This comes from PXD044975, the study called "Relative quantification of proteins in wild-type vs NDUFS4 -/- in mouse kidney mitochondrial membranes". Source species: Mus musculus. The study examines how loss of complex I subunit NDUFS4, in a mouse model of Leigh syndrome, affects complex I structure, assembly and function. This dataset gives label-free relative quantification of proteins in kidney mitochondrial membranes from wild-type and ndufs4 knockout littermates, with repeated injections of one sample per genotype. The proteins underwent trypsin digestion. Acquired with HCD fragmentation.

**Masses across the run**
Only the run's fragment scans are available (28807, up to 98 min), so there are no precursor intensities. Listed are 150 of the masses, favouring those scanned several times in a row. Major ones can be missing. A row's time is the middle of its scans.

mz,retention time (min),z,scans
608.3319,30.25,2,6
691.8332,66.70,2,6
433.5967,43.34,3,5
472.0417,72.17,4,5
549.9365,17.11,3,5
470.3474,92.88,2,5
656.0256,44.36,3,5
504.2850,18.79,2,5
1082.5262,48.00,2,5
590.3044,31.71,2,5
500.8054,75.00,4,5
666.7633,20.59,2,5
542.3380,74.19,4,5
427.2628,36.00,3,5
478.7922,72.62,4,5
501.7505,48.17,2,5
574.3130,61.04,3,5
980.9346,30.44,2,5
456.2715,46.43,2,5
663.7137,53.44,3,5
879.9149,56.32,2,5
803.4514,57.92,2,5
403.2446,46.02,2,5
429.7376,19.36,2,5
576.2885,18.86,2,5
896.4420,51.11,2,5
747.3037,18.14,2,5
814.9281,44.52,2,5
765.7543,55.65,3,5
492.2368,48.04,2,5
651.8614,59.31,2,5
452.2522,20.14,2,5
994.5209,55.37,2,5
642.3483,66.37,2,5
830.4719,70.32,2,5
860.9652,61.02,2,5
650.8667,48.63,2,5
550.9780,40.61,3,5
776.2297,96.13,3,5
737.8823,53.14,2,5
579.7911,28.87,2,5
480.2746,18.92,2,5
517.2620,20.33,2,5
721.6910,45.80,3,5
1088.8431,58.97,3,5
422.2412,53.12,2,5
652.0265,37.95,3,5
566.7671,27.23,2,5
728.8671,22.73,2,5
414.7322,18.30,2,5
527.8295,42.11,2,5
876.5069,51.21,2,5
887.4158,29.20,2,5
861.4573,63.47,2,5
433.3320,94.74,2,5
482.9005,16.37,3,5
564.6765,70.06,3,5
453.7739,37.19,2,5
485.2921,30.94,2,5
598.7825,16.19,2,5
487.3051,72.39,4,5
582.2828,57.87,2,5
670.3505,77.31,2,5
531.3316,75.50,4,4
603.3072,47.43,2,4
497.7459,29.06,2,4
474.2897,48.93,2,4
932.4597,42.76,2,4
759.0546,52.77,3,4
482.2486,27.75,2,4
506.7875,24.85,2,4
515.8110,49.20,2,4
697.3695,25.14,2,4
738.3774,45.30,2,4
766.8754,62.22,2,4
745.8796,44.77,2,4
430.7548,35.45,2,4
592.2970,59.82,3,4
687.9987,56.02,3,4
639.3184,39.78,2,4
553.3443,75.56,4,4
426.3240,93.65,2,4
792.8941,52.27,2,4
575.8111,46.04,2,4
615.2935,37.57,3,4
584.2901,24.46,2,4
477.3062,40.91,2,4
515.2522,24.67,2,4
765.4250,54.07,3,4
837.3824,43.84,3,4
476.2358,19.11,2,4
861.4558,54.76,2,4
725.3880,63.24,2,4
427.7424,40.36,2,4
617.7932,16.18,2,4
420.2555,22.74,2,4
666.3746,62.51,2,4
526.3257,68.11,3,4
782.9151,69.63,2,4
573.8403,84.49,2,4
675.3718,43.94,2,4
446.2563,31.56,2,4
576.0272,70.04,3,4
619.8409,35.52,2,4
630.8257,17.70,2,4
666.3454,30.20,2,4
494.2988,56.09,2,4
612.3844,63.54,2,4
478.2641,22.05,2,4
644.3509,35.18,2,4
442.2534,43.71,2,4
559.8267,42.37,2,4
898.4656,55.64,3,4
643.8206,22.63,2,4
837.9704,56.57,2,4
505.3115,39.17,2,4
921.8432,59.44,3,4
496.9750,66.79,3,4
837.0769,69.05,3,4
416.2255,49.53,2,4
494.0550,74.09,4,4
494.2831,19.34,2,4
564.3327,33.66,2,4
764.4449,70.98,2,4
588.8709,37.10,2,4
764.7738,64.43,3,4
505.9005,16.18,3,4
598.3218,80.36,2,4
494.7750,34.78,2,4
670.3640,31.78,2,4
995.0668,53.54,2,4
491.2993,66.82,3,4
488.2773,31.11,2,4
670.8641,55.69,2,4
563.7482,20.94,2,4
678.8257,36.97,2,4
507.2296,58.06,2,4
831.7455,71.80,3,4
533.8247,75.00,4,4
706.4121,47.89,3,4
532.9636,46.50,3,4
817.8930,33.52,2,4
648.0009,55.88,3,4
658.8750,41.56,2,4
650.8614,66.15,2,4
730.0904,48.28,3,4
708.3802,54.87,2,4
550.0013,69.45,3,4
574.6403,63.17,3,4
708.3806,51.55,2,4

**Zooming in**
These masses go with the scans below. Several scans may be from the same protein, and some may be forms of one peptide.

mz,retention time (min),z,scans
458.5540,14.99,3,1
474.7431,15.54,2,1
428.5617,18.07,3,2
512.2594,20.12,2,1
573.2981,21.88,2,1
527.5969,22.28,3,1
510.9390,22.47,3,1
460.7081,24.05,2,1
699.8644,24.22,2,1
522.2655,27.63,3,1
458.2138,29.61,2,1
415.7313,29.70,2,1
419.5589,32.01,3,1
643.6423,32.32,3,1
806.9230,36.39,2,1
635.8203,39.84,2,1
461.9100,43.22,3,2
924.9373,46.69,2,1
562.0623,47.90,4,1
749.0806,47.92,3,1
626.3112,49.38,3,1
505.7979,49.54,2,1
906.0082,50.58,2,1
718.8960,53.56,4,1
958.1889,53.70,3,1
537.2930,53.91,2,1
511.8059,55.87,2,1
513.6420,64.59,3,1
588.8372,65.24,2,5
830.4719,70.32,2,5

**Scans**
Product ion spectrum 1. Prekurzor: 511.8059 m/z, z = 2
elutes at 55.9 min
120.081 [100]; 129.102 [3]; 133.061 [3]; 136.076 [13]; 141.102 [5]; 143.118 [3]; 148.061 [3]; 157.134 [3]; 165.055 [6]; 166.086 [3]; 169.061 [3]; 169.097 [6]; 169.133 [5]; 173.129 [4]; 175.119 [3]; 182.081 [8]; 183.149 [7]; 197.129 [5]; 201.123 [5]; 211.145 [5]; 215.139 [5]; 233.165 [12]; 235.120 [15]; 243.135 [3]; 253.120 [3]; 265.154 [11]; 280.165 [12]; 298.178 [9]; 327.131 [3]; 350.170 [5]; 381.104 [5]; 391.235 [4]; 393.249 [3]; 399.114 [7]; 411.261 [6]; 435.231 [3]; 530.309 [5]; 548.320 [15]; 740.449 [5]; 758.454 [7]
What each peak is: 120.081 immonium F, 173.129 internal SL-CO, 183.149 internal IP-CO, 201.123 internal SL, 211.145 internal IP, 235.120 b2, 265.154 y2, 280.165 internal PSL-H2O, 298.178 internal PSL, 411.261 internal PSLI, 435.231 b4, 530.309 b5-H2O, 548.320 b5, 740.449 b7-H2O, 758.454 b7
Proposed sequence: HPSLIPLFV
ID confidence: highly likely, 95%
Alternatives: none close

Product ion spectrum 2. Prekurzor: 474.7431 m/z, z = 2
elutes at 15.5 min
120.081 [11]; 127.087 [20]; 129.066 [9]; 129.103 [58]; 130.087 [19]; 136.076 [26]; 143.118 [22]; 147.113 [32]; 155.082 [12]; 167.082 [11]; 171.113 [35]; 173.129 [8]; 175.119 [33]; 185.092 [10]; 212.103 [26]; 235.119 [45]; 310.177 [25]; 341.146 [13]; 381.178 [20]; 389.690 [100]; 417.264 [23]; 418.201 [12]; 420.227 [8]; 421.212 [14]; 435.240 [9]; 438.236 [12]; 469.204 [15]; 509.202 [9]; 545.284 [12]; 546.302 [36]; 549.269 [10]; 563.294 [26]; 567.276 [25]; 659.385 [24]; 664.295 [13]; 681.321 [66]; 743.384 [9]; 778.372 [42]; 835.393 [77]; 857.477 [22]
What each peak is: 127.087 internal GP-CO, 129.103 y1-H2O, 130.087 y1-NH3, 136.076 immonium Y, 143.118 a2, 147.113 y1, 155.082 internal GP, 171.113 b2, 212.103 internal PN, 310.177 y2, 341.146 internal PNE, 381.178 y6-NH3^2, 389.690 y6^2, 418.201 y7^2, 420.227 y3-H2O, 421.212 y3-NH3, 438.236 y3, 469.204 internal PNEQ, 549.269 y4-H2O, 567.276 y4, 664.295 y5-NH3, 681.321 y5, 778.372 y6, 835.393 y7
Proposed sequence: LGPNEQYK
ID confidence: almost certain, 99%
Alternatives: none close

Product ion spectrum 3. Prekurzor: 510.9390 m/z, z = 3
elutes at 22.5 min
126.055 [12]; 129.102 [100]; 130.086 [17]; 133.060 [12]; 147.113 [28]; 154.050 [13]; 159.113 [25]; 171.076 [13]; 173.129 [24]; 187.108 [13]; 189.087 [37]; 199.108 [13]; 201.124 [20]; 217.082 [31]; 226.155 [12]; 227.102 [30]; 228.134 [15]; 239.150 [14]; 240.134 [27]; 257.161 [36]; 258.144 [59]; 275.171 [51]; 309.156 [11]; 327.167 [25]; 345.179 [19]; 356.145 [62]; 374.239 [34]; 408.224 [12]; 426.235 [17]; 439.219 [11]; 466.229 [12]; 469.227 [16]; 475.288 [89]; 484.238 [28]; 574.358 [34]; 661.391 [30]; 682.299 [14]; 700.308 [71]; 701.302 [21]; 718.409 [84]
What each peak is: 129.102 y1-H2O, 130.086 y1-NH3, 147.113 y1, 159.113 internal SV-CO, 173.129 internal VT-CO, 187.108 internal SV, 189.087 a2, 199.108 internal PE-CO, 201.124 internal VT, 217.082 b2, 226.155 internal KP, 227.102 internal PE, 228.134 internal VQ, 257.161 y2-H2O, 258.144 y2-NH3, 275.171 y2, 327.167 b3-H2O, 345.179 b3, 356.145 internal PEE, 374.239 y3, 469.227 internal PEEL, 475.288 y4, 484.238 internal EKPE, 574.358 y5, 661.391 y6, 682.299 b6-H2O, 700.308 b6, 718.409 y7
Proposed sequence: SEKPEELGSVTVQK
ID confidence: almost certain, 99%
Alternatives: none close

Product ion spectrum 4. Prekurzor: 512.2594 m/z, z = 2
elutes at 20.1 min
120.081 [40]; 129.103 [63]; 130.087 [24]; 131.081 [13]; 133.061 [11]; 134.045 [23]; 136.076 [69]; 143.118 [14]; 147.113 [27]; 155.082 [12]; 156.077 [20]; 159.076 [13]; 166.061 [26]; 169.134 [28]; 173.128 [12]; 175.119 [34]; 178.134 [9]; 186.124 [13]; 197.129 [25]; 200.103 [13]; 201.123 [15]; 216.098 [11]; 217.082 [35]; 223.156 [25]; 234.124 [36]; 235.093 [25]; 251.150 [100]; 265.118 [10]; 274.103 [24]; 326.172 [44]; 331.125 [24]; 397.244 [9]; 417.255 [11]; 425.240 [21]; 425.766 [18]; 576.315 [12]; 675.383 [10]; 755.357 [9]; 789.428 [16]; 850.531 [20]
What each peak is: 134.045 y1, 216.098 internal GGT, 217.082 y2-H2O, 223.156 a2, 235.093 y2, 251.150 b2, 274.103 y3-H2O, 326.172 internal PVE, 331.125 y4-H2O, 425.240 internal PVEV, 576.315 b5, 675.383 b6, 755.357 y8-H2O, 789.428 b8
Proposed sequence: LHPVEVGGTD
ID confidence: almost certain, 99%
Alternatives: none close

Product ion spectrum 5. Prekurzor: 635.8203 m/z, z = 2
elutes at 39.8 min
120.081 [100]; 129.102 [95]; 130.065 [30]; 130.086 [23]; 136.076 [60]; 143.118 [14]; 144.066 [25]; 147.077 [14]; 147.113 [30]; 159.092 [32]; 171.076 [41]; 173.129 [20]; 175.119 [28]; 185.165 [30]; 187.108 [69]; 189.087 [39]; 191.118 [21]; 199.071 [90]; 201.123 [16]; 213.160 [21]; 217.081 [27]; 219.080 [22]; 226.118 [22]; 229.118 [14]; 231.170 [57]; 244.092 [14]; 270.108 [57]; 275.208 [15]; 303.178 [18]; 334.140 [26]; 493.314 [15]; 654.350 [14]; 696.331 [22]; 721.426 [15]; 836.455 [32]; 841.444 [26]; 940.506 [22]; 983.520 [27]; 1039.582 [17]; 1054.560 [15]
What each peak is: 120.081 immonium F, 129.102 y1-H2O, 130.086 y1-NH3, 147.113 y1, 189.087 a2, 199.071 b2-H2O, 217.081 b2, 270.108 b3-H2O, 275.208 y2, 334.140 internal AFD, 493.314 y4, 721.426 y6, 836.455 y7, 983.520 y8, 1054.560 y9
Proposed sequence: DTAFDLDAFKK
ID confidence: almost certain, 99%
Alternatives: none close

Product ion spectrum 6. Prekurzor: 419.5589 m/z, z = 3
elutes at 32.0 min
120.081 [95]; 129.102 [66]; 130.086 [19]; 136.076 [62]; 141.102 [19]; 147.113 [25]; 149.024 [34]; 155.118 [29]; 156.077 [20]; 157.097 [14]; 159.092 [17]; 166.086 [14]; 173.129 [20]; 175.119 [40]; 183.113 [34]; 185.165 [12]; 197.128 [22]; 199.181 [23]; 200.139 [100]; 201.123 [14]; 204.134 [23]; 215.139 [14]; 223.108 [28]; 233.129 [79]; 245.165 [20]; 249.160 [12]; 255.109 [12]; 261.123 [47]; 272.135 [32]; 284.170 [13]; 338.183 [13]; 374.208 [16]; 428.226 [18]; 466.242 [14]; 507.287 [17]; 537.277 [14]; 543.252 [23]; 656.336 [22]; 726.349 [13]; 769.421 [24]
What each peak is: 129.102 y1-H2O, 130.086 y1-NH3, 136.076 immonium Y, 147.113 y1, 200.139 a2, 284.170 y2, 374.208 internal LPY, 428.226 y4, 543.252 y5, 656.336 y6, 769.421 y7
Proposed sequence: NLPYLIDGSHK
ID confidence: almost certain, 99%
Alternatives: none close

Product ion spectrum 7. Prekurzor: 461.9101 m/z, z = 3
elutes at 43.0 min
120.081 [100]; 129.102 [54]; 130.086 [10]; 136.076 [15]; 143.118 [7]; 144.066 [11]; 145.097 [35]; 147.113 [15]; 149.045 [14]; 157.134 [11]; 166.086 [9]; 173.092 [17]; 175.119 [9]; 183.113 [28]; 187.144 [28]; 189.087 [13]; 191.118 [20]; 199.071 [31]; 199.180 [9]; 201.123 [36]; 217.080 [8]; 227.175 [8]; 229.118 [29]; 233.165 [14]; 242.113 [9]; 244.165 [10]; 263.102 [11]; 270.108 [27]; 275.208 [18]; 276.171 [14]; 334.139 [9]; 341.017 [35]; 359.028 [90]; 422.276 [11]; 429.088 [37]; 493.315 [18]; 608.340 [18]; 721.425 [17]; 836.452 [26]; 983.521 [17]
Relative to scan 5, the neutral mass is about 113.08 Da heavier. The peaks in common include that scan's y1, y2, y4, y6, y7 and y8.
What each peak is: 120.081 immonium F, 129.102 y1-H2O, 130.086 y1-NH3, 147.113 y1, 201.123 a2, 229.118 b2, 275.208 y2, 334.139 internal AFD, 422.276 y3, 493.315 y4, 608.340 y5, 721.425 y6, 836.452 y7, 983.521 y8
Proposed sequence: LDTAFDLDAFKK
ID confidence: almost certain, 99%
Alternatives: none close

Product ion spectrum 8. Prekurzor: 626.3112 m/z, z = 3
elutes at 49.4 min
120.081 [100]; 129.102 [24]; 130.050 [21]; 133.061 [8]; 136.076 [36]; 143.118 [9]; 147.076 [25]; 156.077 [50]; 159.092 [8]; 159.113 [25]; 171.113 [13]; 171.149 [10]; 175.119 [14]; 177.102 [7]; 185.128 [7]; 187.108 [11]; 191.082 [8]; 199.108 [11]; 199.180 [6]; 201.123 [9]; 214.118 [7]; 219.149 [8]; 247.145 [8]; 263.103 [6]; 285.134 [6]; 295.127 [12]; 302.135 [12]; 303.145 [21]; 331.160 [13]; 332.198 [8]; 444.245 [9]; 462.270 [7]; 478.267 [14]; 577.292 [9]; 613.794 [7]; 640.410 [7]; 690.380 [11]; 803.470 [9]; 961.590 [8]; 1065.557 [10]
What each peak is: 120.081 immonium F, 136.076 immonium Y, 143.118 a2, 156.077 y1, 171.113 b2, 285.134 y2-H2O, 303.145 y2, 613.794 y10^2
Proposed sequence: LGFYGLHESDLDKVFH
ID confidence: more likely than not, 70%
Alternatives: something else (less likely, 30%)

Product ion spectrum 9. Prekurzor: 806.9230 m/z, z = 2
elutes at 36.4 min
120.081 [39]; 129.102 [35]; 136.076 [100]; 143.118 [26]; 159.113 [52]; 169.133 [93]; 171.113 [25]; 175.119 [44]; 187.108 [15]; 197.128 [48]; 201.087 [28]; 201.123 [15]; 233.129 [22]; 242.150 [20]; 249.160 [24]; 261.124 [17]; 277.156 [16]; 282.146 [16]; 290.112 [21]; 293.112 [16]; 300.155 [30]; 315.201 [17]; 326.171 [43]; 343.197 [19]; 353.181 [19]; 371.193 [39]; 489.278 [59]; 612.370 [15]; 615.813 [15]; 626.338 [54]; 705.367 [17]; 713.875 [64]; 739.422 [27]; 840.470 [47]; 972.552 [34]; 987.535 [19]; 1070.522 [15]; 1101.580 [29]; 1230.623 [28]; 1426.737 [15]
What each peak is: 120.081 immonium F, 143.118 internal GL-CO, 159.113 a2, 169.133 internal VP-CO, 171.113 internal GL, 175.119 y1, 187.108 b2, 197.128 internal VP, 201.123 internal LS, 326.171 internal PVE, 489.278 y5, 615.813 y11^2, 626.338 y6, 705.367 y13-NH3^2, 713.875 y13^2, 739.422 y7, 840.470 y8, 987.535 y9, 1101.580 y10, 1230.623 y11, 1426.737 y13
Proposed sequence: SVPVENFTIHGGLSR
ID confidence: almost certain, 99%
Alternatives: none close

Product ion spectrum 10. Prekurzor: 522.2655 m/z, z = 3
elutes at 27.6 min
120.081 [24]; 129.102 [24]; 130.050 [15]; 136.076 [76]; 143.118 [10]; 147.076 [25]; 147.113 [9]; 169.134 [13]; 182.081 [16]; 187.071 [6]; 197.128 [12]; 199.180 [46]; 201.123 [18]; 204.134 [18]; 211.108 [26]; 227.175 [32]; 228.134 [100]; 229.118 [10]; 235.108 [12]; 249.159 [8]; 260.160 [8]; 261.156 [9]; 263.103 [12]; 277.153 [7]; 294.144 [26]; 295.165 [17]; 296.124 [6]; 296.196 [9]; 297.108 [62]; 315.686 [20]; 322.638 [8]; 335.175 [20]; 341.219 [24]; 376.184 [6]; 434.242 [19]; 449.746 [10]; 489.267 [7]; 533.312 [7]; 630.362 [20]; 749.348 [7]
What each peak is: 129.102 y1-H2O, 147.113 y1, 204.134 y2, 315.686 y6^2, 335.175 y3, 434.242 y4, 533.312 y5, 630.362 y6, 749.348 b7
Proposed sequence: NPSHLEAADPVVMGK
ID confidence: highly likely, 90%
Alternatives: none close

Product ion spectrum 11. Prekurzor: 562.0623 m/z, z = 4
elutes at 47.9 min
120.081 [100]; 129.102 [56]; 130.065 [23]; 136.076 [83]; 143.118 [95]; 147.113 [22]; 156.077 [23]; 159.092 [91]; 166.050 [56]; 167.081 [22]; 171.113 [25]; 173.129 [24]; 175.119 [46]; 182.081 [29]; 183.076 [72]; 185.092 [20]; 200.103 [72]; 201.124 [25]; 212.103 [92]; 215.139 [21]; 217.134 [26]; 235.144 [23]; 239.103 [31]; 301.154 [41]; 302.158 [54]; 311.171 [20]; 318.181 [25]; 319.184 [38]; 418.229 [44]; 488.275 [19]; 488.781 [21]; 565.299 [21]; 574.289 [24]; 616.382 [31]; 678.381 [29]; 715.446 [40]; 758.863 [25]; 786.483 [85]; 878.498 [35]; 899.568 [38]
What each peak is: 175.119 y1, 183.076 b2-NH3, 200.103 b2, 311.171 internal PNV, 616.382 y5, 715.446 y6, 786.483 y7, 899.568 y8
Proposed sequence: AQPNVDKLVEDHLAVQSLIR
ID confidence: highly likely, 90%
Alternatives: none close

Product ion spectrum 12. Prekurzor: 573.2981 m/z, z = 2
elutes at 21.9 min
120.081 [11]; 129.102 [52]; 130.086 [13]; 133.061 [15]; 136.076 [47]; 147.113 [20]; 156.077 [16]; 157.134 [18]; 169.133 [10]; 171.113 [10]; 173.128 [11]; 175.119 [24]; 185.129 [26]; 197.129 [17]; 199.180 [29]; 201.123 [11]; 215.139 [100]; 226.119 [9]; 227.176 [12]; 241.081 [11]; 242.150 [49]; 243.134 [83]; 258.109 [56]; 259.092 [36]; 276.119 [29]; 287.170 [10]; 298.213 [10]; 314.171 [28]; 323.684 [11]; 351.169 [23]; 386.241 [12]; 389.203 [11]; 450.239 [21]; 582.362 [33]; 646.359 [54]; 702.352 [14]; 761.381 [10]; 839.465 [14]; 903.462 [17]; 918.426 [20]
What each peak is: 129.102 y1-H2O, 130.086 y1-NH3, 147.113 y1, 215.139 a2, 243.134 b2, 258.109 internal AAD, 287.170 y3-CH4SO, 314.171 b3, 323.684 y6^2, 351.169 y3, 386.241 y4-CH4SO, 450.239 y4, 582.362 y6-CH4SO, 646.359 y6, 761.381 y7, 839.465 y9-CH4SO, 903.462 y9
Proposed sequence: LEAADPVVM(+15.99)GK
ID confidence: almost certain, 99%
Alternatives: none close

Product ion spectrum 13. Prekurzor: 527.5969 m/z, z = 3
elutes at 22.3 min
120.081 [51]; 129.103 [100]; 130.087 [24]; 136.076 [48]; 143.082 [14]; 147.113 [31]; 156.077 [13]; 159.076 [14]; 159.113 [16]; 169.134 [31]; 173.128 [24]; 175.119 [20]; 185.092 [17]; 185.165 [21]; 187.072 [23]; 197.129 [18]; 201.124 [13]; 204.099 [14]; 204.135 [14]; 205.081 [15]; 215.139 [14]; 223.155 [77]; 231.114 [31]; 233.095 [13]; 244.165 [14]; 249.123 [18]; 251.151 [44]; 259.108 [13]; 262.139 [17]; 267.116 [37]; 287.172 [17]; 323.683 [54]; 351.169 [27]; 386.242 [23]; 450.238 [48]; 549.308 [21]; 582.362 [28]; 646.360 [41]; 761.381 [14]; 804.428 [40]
Against scan 10, this peptide measures about 15.99 Da heavier. The peaks in common include that scan's y1 and y2. Shifted by that mass, divided by the ion's charge: that scan's y3 to 351.169, y4 to 450.238, y5 to 549.308, y6 to 646.360, y6^2 to 323.683.
What each peak is: 129.103 y1-H2O, 130.087 y1-NH3, 147.113 y1, 204.135 y2, 287.172 y3-CH4SO, 323.683 y6^2, 351.169 y3, 386.242 y4-CH4SO, 450.238 y4, 549.308 y5, 582.362 y6-CH4SO, 646.360 y6, 761.381 y7
Proposed sequence: NPSHLEAADPVVM(+15.99)GK
ID confidence: almost certain, 99%
Alternatives: none close

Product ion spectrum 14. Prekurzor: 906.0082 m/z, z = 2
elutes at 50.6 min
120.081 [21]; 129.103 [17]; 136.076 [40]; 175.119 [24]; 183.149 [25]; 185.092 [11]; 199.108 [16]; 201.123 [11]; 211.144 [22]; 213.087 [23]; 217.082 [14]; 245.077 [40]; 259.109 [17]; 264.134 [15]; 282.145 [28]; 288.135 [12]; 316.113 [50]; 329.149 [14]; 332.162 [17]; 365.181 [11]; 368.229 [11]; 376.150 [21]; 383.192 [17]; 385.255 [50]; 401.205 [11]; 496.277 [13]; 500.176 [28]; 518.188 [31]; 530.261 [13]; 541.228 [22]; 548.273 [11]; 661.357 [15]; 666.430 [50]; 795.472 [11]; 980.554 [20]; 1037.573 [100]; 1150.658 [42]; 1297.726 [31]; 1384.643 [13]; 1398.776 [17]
What each peak is: 120.081 immonium F, 175.119 y1, 183.149 a2, 199.108 internal PT, 211.144 b2, 368.229 y3-NH3, 385.255 y3, 401.205 internal PTTT, 496.277 b5-H2O, 548.273 internal PTTTF, 661.357 b6, 666.430 y6, 795.472 y7, 980.554 y9, 1037.573 y10, 1150.658 y11, 1297.726 y12, 1398.776 y13
Proposed sequence: LPTTTFIGGQEPALPLR
ID confidence: almost certain, 99%
Alternatives: none close

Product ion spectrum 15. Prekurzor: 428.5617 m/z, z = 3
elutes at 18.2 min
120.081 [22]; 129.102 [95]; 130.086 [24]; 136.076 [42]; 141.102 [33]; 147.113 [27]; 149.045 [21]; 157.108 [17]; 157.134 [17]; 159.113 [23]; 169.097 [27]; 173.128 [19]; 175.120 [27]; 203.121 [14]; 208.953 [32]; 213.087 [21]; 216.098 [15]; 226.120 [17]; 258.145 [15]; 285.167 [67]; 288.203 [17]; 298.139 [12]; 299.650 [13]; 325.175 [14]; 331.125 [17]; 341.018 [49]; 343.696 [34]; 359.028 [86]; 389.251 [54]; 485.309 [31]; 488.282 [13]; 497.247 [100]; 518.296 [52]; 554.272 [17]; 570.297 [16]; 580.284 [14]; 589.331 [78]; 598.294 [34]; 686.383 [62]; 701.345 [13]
What each peak is: 285.167 b2, 298.139 internal PAE, 299.650 b5^2, 343.696 y6^2, 389.251 y3, 497.247 b4, 518.296 y4, 570.297 a5, 580.284 b5-H2O, 589.331 y5, 598.294 b5, 686.383 y6
Proposed sequence: RQPDTPAELRT
ID confidence: almost certain, 99%
Alternatives: none close

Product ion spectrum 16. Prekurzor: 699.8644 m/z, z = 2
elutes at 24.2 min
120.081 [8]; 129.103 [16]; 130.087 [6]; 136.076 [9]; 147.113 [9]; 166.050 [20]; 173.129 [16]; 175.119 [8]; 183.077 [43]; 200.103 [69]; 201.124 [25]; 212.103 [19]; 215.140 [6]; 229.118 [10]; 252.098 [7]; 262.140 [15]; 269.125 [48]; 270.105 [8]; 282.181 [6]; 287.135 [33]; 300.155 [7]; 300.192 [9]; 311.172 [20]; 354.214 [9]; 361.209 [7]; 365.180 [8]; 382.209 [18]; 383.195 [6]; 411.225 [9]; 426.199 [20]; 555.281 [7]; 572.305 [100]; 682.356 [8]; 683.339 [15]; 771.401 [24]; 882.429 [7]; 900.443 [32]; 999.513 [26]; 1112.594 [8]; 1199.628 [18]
What each peak is: 129.103 y1-H2O, 130.087 y1-NH3, 147.113 y1, 173.129 internal SL-CO, 183.077 b2-NH3, 200.103 b2, 201.124 internal SL, 212.103 internal PN, 229.118 internal VE, 262.140 y2, 269.125 b3-H2O, 270.105 b3-NH3, 282.181 internal SLV-H2O, 287.135 b3, 300.155 internal VEA, 300.192 internal SLV, 311.172 internal PNV, 361.209 y3, 382.209 b4-H2O, 383.195 b4-NH3, 426.199 internal EAQP, 555.281 y5-NH3, 572.305 y5, 682.356 y6-H2O, 683.339 y6-NH3, 771.401 y7, 882.429 y8-H2O, 900.443 y8, 999.513 y9, 1112.594 y10, 1199.628 y11
Proposed sequence: AQSLVEAQPNVDK
ID confidence: almost certain, 99%
Alternatives: none close

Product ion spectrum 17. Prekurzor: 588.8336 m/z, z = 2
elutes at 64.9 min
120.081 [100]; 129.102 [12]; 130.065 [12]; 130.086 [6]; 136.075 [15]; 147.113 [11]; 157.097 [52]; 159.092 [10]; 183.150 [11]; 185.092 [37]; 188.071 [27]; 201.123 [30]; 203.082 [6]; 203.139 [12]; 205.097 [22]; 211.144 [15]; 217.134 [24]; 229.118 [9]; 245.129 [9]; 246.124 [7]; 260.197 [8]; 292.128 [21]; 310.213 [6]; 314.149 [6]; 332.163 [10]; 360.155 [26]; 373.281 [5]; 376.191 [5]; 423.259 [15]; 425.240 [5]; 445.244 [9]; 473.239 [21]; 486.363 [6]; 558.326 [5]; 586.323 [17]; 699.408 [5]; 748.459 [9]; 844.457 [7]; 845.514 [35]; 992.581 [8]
What each peak is: 120.081 immonium F, 129.102 y1-H2O, 130.086 y1-NH3, 147.113 y1, 157.097 a2, 185.092 b2, 201.123 internal DL-CO, 217.134 internal PF-CO, 229.118 internal DL, 245.129 internal PF, 260.197 y2, 314.149 b3-H2O, 332.163 b3, 360.155 internal PFD, 373.281 y3, 423.259 y7^2, 473.239 internal PFDL, 486.363 y4, 586.323 internal PFDLL, 699.408 internal PFDLLL, 748.459 y6, 845.514 y7, 992.581 y8
Proposed sequence: SPFPFDLLLK
ID confidence: highly likely, 90%
Alternatives: none close

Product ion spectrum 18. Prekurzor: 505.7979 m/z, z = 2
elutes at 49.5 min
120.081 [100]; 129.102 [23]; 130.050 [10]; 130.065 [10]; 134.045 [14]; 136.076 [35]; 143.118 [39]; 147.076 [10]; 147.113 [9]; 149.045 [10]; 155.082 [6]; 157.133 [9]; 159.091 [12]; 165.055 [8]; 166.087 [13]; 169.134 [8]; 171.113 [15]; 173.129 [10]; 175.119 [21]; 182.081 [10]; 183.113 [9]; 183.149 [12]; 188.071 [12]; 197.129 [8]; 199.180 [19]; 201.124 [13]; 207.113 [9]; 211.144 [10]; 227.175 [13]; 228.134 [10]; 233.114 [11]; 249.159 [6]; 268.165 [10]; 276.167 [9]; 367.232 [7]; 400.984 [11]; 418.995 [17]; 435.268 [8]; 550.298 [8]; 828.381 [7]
What each peak is: 134.045 y1, 143.118 a2, 171.113 b2, 233.114 y2
Proposed sequence: AVLGPLVGAVD
ID confidence: about even, 60%
Alternatives: something else (about even, 40%)

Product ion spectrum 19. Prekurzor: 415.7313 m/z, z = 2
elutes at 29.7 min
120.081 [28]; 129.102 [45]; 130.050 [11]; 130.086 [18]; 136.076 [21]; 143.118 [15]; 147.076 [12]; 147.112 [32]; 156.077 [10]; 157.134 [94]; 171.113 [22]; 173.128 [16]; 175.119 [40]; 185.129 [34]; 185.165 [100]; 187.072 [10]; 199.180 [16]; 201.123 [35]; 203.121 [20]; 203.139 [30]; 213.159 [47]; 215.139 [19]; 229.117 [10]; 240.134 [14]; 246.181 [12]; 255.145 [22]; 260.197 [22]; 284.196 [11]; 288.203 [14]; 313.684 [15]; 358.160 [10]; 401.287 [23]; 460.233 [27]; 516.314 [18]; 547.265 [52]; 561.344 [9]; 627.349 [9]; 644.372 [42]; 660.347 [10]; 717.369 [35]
What each peak is: 143.118 a2, 171.113 b2, 175.119 y1, 255.145 y2-NH3, 284.196 b3, 460.233 y4, 547.265 y5, 660.347 y6, 717.369 y7
Proposed sequence: LGLSGMPR
ID confidence: almost certain, 99%
Alternatives: none close

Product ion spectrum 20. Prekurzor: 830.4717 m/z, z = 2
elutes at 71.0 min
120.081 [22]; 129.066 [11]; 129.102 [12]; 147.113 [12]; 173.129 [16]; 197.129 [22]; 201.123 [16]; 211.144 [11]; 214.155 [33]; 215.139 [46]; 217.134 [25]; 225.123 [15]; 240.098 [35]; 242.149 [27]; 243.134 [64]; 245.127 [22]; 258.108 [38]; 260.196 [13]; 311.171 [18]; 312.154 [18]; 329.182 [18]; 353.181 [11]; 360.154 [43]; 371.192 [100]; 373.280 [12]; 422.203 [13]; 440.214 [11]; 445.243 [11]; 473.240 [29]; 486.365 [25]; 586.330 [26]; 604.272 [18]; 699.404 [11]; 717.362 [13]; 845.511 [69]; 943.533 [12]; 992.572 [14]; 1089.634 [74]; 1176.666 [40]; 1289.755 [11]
Against scan 17, this peptide measures about 483.28 Da heavier. Shared peaks include scan 17's y1, y2, y3, y4, y7 and y8.
What each peak is: 120.081 immonium F, 129.102 y1-H2O, 147.113 y1, 173.129 internal LS-CO, 201.123 internal LS, 214.155 internal QL-CO, 215.139 a2, 217.134 internal PF-CO, 225.123 b2-H2O, 240.098 internal EQ-H2O, 242.149 internal QL, 243.134 b2, 245.127 internal PF, 258.108 internal EQ, 260.196 y2, 311.171 internal QLS-H2O, 329.182 internal QLS, 353.181 b3-H2O, 360.154 internal PFD, 371.192 b3, 373.280 y3, 445.243 internal LSPF, 473.240 internal PFDL, 486.365 y4, 604.272 internal PFPFD, 699.404 internal PFDLLL, 717.362 internal PFPFDL, 845.511 y7, 992.572 y8, 1089.634 y9, 1176.666 y10, 1289.755 y11
Proposed sequence: IEQLSPFPFDLLLK
ID confidence: almost certain, 99%
Alternatives: none close

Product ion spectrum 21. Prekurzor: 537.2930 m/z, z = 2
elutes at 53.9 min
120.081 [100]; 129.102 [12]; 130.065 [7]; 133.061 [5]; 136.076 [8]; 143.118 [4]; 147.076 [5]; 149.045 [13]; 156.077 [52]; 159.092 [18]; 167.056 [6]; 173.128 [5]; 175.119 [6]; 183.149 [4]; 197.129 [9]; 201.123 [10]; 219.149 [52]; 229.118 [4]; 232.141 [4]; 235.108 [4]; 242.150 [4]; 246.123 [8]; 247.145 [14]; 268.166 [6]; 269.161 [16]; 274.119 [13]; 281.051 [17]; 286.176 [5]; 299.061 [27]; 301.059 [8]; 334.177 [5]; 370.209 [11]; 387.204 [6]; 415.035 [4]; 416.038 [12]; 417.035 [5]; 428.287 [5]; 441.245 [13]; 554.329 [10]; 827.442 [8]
What each peak is: 120.081 immonium F, 156.077 y1, 159.092 immonium W, 219.149 a2, 235.108 internal FS, 246.123 internal SW-CO, 247.145 b2, 268.166 internal LAT-H2O, 269.161 y2, 274.119 internal SW, 286.176 internal LAT, 334.177 b3, 370.209 y3, 387.204 internal SWL, 441.245 y4, 554.329 y5, 827.442 y7
Proposed sequence: VFSWLATLH
ID confidence: almost certain, 99%
Alternatives: none close

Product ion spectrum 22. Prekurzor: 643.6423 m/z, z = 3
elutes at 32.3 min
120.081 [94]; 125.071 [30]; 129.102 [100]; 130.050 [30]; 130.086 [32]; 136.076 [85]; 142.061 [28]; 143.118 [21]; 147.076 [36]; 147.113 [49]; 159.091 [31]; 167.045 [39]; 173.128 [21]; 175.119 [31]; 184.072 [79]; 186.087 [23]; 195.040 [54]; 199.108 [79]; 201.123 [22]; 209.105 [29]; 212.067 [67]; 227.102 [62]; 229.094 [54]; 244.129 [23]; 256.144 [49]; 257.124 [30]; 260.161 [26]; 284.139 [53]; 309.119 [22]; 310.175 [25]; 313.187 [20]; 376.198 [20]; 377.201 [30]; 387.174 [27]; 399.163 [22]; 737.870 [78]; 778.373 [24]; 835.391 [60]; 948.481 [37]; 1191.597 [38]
Against scan 2, this peptide measures about 980.43 Da heavier. Recurring here: scan 2's y1, y2, y6 and y7.
What each peak is: 129.102 y1-H2O, 130.086 y1-NH3, 136.076 immonium Y, 147.076 y2-NH3^2, 147.113 y1, 159.091 immonium W, 199.108 internal PE-CO, 212.067 b2-NH3, 227.102 internal PE, 229.094 b2, 244.129 internal N(+0.98)K, 284.139 y4^2, 309.119 b3-NH3, 310.175 y2, 399.163 internal PWN(+0.98), 737.870 y12^2, 778.373 y6, 835.391 y7, 948.481 y8, 1191.597 y10
Proposed sequence: NNPEPWN(+0.98)KLGPNEQYK
ID confidence: almost certain, 98%
Alternatives: none close

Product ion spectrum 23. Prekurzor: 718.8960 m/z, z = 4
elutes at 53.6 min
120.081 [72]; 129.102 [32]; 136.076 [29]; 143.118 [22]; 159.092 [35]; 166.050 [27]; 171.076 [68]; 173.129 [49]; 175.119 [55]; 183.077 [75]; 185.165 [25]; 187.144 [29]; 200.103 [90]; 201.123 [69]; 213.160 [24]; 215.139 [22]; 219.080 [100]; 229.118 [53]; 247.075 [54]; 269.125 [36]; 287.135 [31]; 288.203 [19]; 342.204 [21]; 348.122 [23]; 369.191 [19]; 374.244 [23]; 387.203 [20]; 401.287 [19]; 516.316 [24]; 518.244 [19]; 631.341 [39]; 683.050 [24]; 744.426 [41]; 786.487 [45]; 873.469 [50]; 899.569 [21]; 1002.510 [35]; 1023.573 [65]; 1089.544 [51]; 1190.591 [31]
Against scan 11, this peptide measures about 627.33 Da heavier. Recurring here: scan 11's b2, y1, y7 and y8.
What each peak is: 175.119 y1, 183.077 b2-NH3, 200.103 b2, 269.125 b3-H2O, 287.135 b3, 288.203 y2, 342.204 internal LVE, 401.287 y3, 786.487 y7, 899.569 y8, 1023.573 y18^2
Proposed sequence: AQSLVEAQPNVDKLVEDHLAVQSLIR
ID confidence: highly likely, 90%
Alternatives: none close

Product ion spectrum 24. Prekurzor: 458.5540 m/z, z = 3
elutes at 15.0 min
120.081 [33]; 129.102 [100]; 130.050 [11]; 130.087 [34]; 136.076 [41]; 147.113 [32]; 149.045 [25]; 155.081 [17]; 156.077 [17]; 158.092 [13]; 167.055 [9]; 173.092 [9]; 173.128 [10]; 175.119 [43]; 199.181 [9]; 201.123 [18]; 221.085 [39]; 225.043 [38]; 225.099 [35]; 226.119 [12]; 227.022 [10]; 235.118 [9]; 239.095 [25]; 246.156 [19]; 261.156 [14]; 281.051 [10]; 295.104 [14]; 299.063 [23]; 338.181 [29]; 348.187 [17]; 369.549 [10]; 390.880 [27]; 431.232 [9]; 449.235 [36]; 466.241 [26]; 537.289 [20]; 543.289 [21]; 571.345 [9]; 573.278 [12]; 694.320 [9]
What each peak is: 129.102 y1-H2O, 130.087 y1-NH3, 147.113 y1, 225.099 b2, 261.156 y2, 338.181 b3, 348.187 y3, 449.235 y4, 466.241 b4, 694.320 y7
Proposed sequence: SHLQVDGGMTSNK
ID confidence: almost certain, 99%
Alternatives: none close

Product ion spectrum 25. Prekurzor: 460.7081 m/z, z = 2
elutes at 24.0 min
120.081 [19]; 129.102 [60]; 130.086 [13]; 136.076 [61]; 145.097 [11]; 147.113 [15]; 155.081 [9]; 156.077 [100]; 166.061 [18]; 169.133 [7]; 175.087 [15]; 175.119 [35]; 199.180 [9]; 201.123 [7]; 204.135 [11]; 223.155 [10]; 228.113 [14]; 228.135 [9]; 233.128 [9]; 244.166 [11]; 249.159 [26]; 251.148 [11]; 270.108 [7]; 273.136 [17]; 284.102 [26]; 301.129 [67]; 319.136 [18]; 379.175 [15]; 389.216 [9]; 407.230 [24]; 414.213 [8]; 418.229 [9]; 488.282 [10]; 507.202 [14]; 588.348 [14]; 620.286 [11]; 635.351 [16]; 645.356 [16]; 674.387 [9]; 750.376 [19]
What each peak is: 136.076 immonium Y, 156.077 y1, 273.136 a2, 301.129 b2, 379.175 y6^2, 414.213 b3, 507.202 y4, 620.286 y5
Proposed sequence: YHLGMYH
ID confidence: almost certain, 99%
Alternatives: none close

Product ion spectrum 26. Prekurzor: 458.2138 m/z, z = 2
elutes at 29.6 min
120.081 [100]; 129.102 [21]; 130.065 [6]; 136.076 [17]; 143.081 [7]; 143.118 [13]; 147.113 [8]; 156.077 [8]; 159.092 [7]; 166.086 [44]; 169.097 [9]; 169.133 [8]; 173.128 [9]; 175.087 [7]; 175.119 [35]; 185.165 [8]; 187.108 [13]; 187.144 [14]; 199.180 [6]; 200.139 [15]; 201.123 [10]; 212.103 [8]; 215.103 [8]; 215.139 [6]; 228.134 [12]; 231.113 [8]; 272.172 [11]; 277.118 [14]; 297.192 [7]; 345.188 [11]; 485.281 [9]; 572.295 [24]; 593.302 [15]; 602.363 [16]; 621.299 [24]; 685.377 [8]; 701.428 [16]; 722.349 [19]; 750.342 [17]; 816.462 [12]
What each peak is: 120.081 immonium F, 166.086 y1, 277.118 y2-H2O, 345.188 b3, 593.302 a5, 621.299 b5, 722.349 a6, 750.342 b6
Proposed sequence: STRFEEF
ID confidence: highly likely, 85%
Alternatives: something else (less likely, 15%)

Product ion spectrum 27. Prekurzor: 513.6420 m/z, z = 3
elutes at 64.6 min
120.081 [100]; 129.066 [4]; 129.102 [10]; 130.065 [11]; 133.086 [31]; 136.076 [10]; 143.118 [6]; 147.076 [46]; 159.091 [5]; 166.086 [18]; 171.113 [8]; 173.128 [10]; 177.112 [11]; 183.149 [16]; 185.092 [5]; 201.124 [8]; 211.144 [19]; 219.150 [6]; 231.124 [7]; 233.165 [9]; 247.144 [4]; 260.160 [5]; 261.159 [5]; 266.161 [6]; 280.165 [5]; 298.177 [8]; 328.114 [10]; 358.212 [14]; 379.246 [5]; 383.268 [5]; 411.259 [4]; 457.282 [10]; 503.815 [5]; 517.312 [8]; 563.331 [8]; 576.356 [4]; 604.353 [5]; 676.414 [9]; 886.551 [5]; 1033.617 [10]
What each peak is: 120.081 immonium F, 129.066 y2-H2O, 143.118 internal IG-CO, 147.076 y2, 171.113 internal IG, 173.128 internal SL-CO, 183.149 internal IP-CO, 185.092 internal PS, 201.124 internal SL, 211.144 internal IP, 219.150 internal FV-CO, 233.165 internal LF-CO, 247.144 internal FV, 260.160 y3, 261.159 internal LF, 266.161 b2, 280.165 internal PSL-H2O, 298.177 internal PSL, 358.212 internal PLF, 411.259 internal PSLI, 457.282 internal PLFV, 517.312 b9^2, 563.331 b5, 604.353 internal PLFVF, 676.414 b6, 886.551 b8, 1033.617 b9
Proposed sequence: KHPSLIPLFVFIGA
ID confidence: almost certain, 99%
Alternatives: none close

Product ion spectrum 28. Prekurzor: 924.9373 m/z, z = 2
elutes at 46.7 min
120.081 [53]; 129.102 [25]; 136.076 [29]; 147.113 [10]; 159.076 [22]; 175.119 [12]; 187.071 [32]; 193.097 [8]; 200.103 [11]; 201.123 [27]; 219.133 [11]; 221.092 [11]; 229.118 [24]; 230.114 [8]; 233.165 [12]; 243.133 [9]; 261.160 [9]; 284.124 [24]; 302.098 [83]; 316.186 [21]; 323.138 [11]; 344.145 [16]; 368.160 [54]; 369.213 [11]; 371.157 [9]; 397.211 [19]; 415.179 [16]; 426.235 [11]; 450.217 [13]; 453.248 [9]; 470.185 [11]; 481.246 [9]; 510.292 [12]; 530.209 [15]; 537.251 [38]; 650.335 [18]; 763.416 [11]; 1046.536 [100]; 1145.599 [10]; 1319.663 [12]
What each peak is: 129.102 y1-H2O, 147.113 y1, 159.076 a2, 187.071 b2, 201.123 internal IS, 229.118 internal DL, 284.124 internal PAD, 302.098 b3, 344.145 internal DLD, 415.179 b4, 450.217 y4, 510.292 internal PADII, 530.209 b5, 537.251 y5, 650.335 y6, 763.416 y7, 1046.536 y10, 1145.599 y11, 1319.663 y13
Proposed sequence: DADLDSSVPADIISSTDK
ID confidence: almost certain, 99%
Alternatives: none close

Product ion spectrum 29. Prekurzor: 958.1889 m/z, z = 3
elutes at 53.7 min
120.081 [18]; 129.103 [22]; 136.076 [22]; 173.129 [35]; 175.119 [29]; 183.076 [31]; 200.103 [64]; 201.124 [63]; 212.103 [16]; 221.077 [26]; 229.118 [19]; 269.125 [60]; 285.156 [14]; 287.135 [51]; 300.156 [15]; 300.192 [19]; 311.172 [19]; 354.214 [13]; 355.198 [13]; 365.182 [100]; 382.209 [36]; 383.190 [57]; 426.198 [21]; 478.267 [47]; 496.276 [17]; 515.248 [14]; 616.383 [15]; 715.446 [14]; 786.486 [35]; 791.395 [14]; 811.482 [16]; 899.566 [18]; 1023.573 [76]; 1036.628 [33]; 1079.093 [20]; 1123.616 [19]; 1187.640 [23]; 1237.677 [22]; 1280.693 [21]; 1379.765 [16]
Same neutral mass as scan 23, at another charge and at about the same time. Shared peaks include that scan's b2, b3, y1, y7, y8 and y18^2.
What each peak is: 173.129 internal SL-CO, 175.119 y1, 183.076 b2-NH3, 200.103 b2, 201.124 internal SL, 212.103 internal PN, 229.118 internal VE, 269.125 b3-H2O, 287.135 b3, 300.156 internal VEA, 300.192 internal SLV, 311.172 internal PNV, 382.209 b4-H2O, 383.190 b4-NH3, 426.198 internal EAQP, 616.383 y5, 715.446 y6, 786.486 y7, 899.566 y8, 1023.573 y18^2, 1036.628 y9, 1079.093 y19-NH3^2, 1187.640 y21^2, 1280.693 y11, 1379.765 y12
Proposed sequence: AQSLVEAQPNVDKLVEDHLAVQSLIR
ID confidence: highly likely, 90%
Alternatives: none close

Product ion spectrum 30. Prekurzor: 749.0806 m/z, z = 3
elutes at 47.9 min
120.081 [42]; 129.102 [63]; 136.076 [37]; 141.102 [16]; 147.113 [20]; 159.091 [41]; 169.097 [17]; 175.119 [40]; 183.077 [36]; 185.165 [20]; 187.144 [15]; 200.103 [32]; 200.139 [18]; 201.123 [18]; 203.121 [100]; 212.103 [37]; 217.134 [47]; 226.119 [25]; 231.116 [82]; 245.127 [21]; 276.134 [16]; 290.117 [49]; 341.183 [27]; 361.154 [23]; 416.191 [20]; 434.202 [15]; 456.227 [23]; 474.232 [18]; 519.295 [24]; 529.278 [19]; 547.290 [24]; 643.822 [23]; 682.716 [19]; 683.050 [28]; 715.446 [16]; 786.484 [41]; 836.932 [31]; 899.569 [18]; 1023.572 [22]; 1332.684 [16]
Same neutral mass as scan 11, in a different charge state and at about the same time. The peaks in common include scan 11's b2, y1, y6, y7 and y8.
What each peak is: 175.119 y1, 183.077 b2-NH3, 200.103 b2, 682.716 y18^3, 683.050 y18^3 13C, 715.446 y6, 786.484 y7, 899.569 y8, 1023.572 y18^2
Proposed sequence: AQPNVDKLVEDHLAVQSLIR
ID confidence: highly likely, 90%
Alternatives: none close

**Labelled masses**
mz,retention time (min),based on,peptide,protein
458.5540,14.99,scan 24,SHLQVDGGMTSNK,Gk
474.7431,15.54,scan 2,LGPNEQYK,Ndufa4
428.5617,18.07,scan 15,RQPDTPAELRT,Gstz1
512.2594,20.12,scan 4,LHPVEVGGTD,Slc5a8
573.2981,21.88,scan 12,LEAADPVVM(+15.99)GK,Ogdh
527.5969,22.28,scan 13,NPSHLEAADPVVM(+15.99)GK,Ogdh
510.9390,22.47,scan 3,SEKPEELGSVTVQK,Mtch2
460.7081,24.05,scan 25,YHLGMYH,Ogdh
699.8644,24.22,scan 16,AQSLVEAQPNVDK,Ogdh
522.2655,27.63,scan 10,NPSHLEAADPVVMGK,Ogdh
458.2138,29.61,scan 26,STRFEEF,Ogdh
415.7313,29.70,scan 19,LGLSGMPR,Mtco1
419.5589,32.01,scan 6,NLPYLIDGSHK,Gstm1 (or a close relative)
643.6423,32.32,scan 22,NNPEPWN(+0.98)KLGPNEQYK,Ndufa4
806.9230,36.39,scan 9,SVPVENFTIHGGLSR,Ogdh
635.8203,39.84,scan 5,DTAFDLDAFKK,Ogdh
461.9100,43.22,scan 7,LDTAFDLDAFKK,Ogdh
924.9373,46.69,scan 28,DADLDSSVPADIISSTDK,Ogdh
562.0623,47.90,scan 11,AQPNVDKLVEDHLAVQSLIR,Ogdh
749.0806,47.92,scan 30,AQPNVDKLVEDHLAVQSLIR,Ogdh
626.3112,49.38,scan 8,LGFYGLHESDLDKVFH (uncertain),"Ogdh, if the peptide is right"
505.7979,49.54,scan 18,AVLGPLVGAVD (uncertain),"Gk, if the peptide is right"
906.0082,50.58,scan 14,LPTTTFIGGQEPALPLR,Ogdh
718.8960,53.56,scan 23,AQSLVEAQPNVDKLVEDHLAVQSLIR,Ogdh
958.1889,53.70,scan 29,AQSLVEAQPNVDKLVEDHLAVQSLIR,Ogdh
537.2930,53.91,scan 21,VFSWLATLH,Mtco1
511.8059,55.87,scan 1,HPSLIPLFV,Ndufa4
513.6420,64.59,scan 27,KHPSLIPLFVFIGA,Ndufa4
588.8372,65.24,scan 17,SPFPFDLLLK,Ogdh
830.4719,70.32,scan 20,IEQLSPFPFDLLLK,Ogdh

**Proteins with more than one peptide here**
- Scans 1, 2, 22 and 27: 4 peptides of Cytochrome c oxidase subunit NDUFA4 (Ndufa4, Q62425). These scans cover residues 11-24 and 49-64 of its 82 residues.
- Scans 5, 7, 9, 10, 11, 12, 13, 14, 16, 17, 20, 23, 25, 26, 28, 29 and 30: 14 peptides of 2-oxoglutarate dehydrogenase complex component E1 (Ogdh, Q60597). These scans cover residues 110-135, 154-171, 188-204, 261-267, 349-355, 373-387, 623-637, 930-943 and 1010-1021 of its 1023 residues. Scan 8 may belong here too.
- Scans 19 and 21: 2 peptides of Cytochrome c oxidase subunit 1 (Mtco1, P00397). These scans cover residues 320-328 and 431-438 of its 514 residues.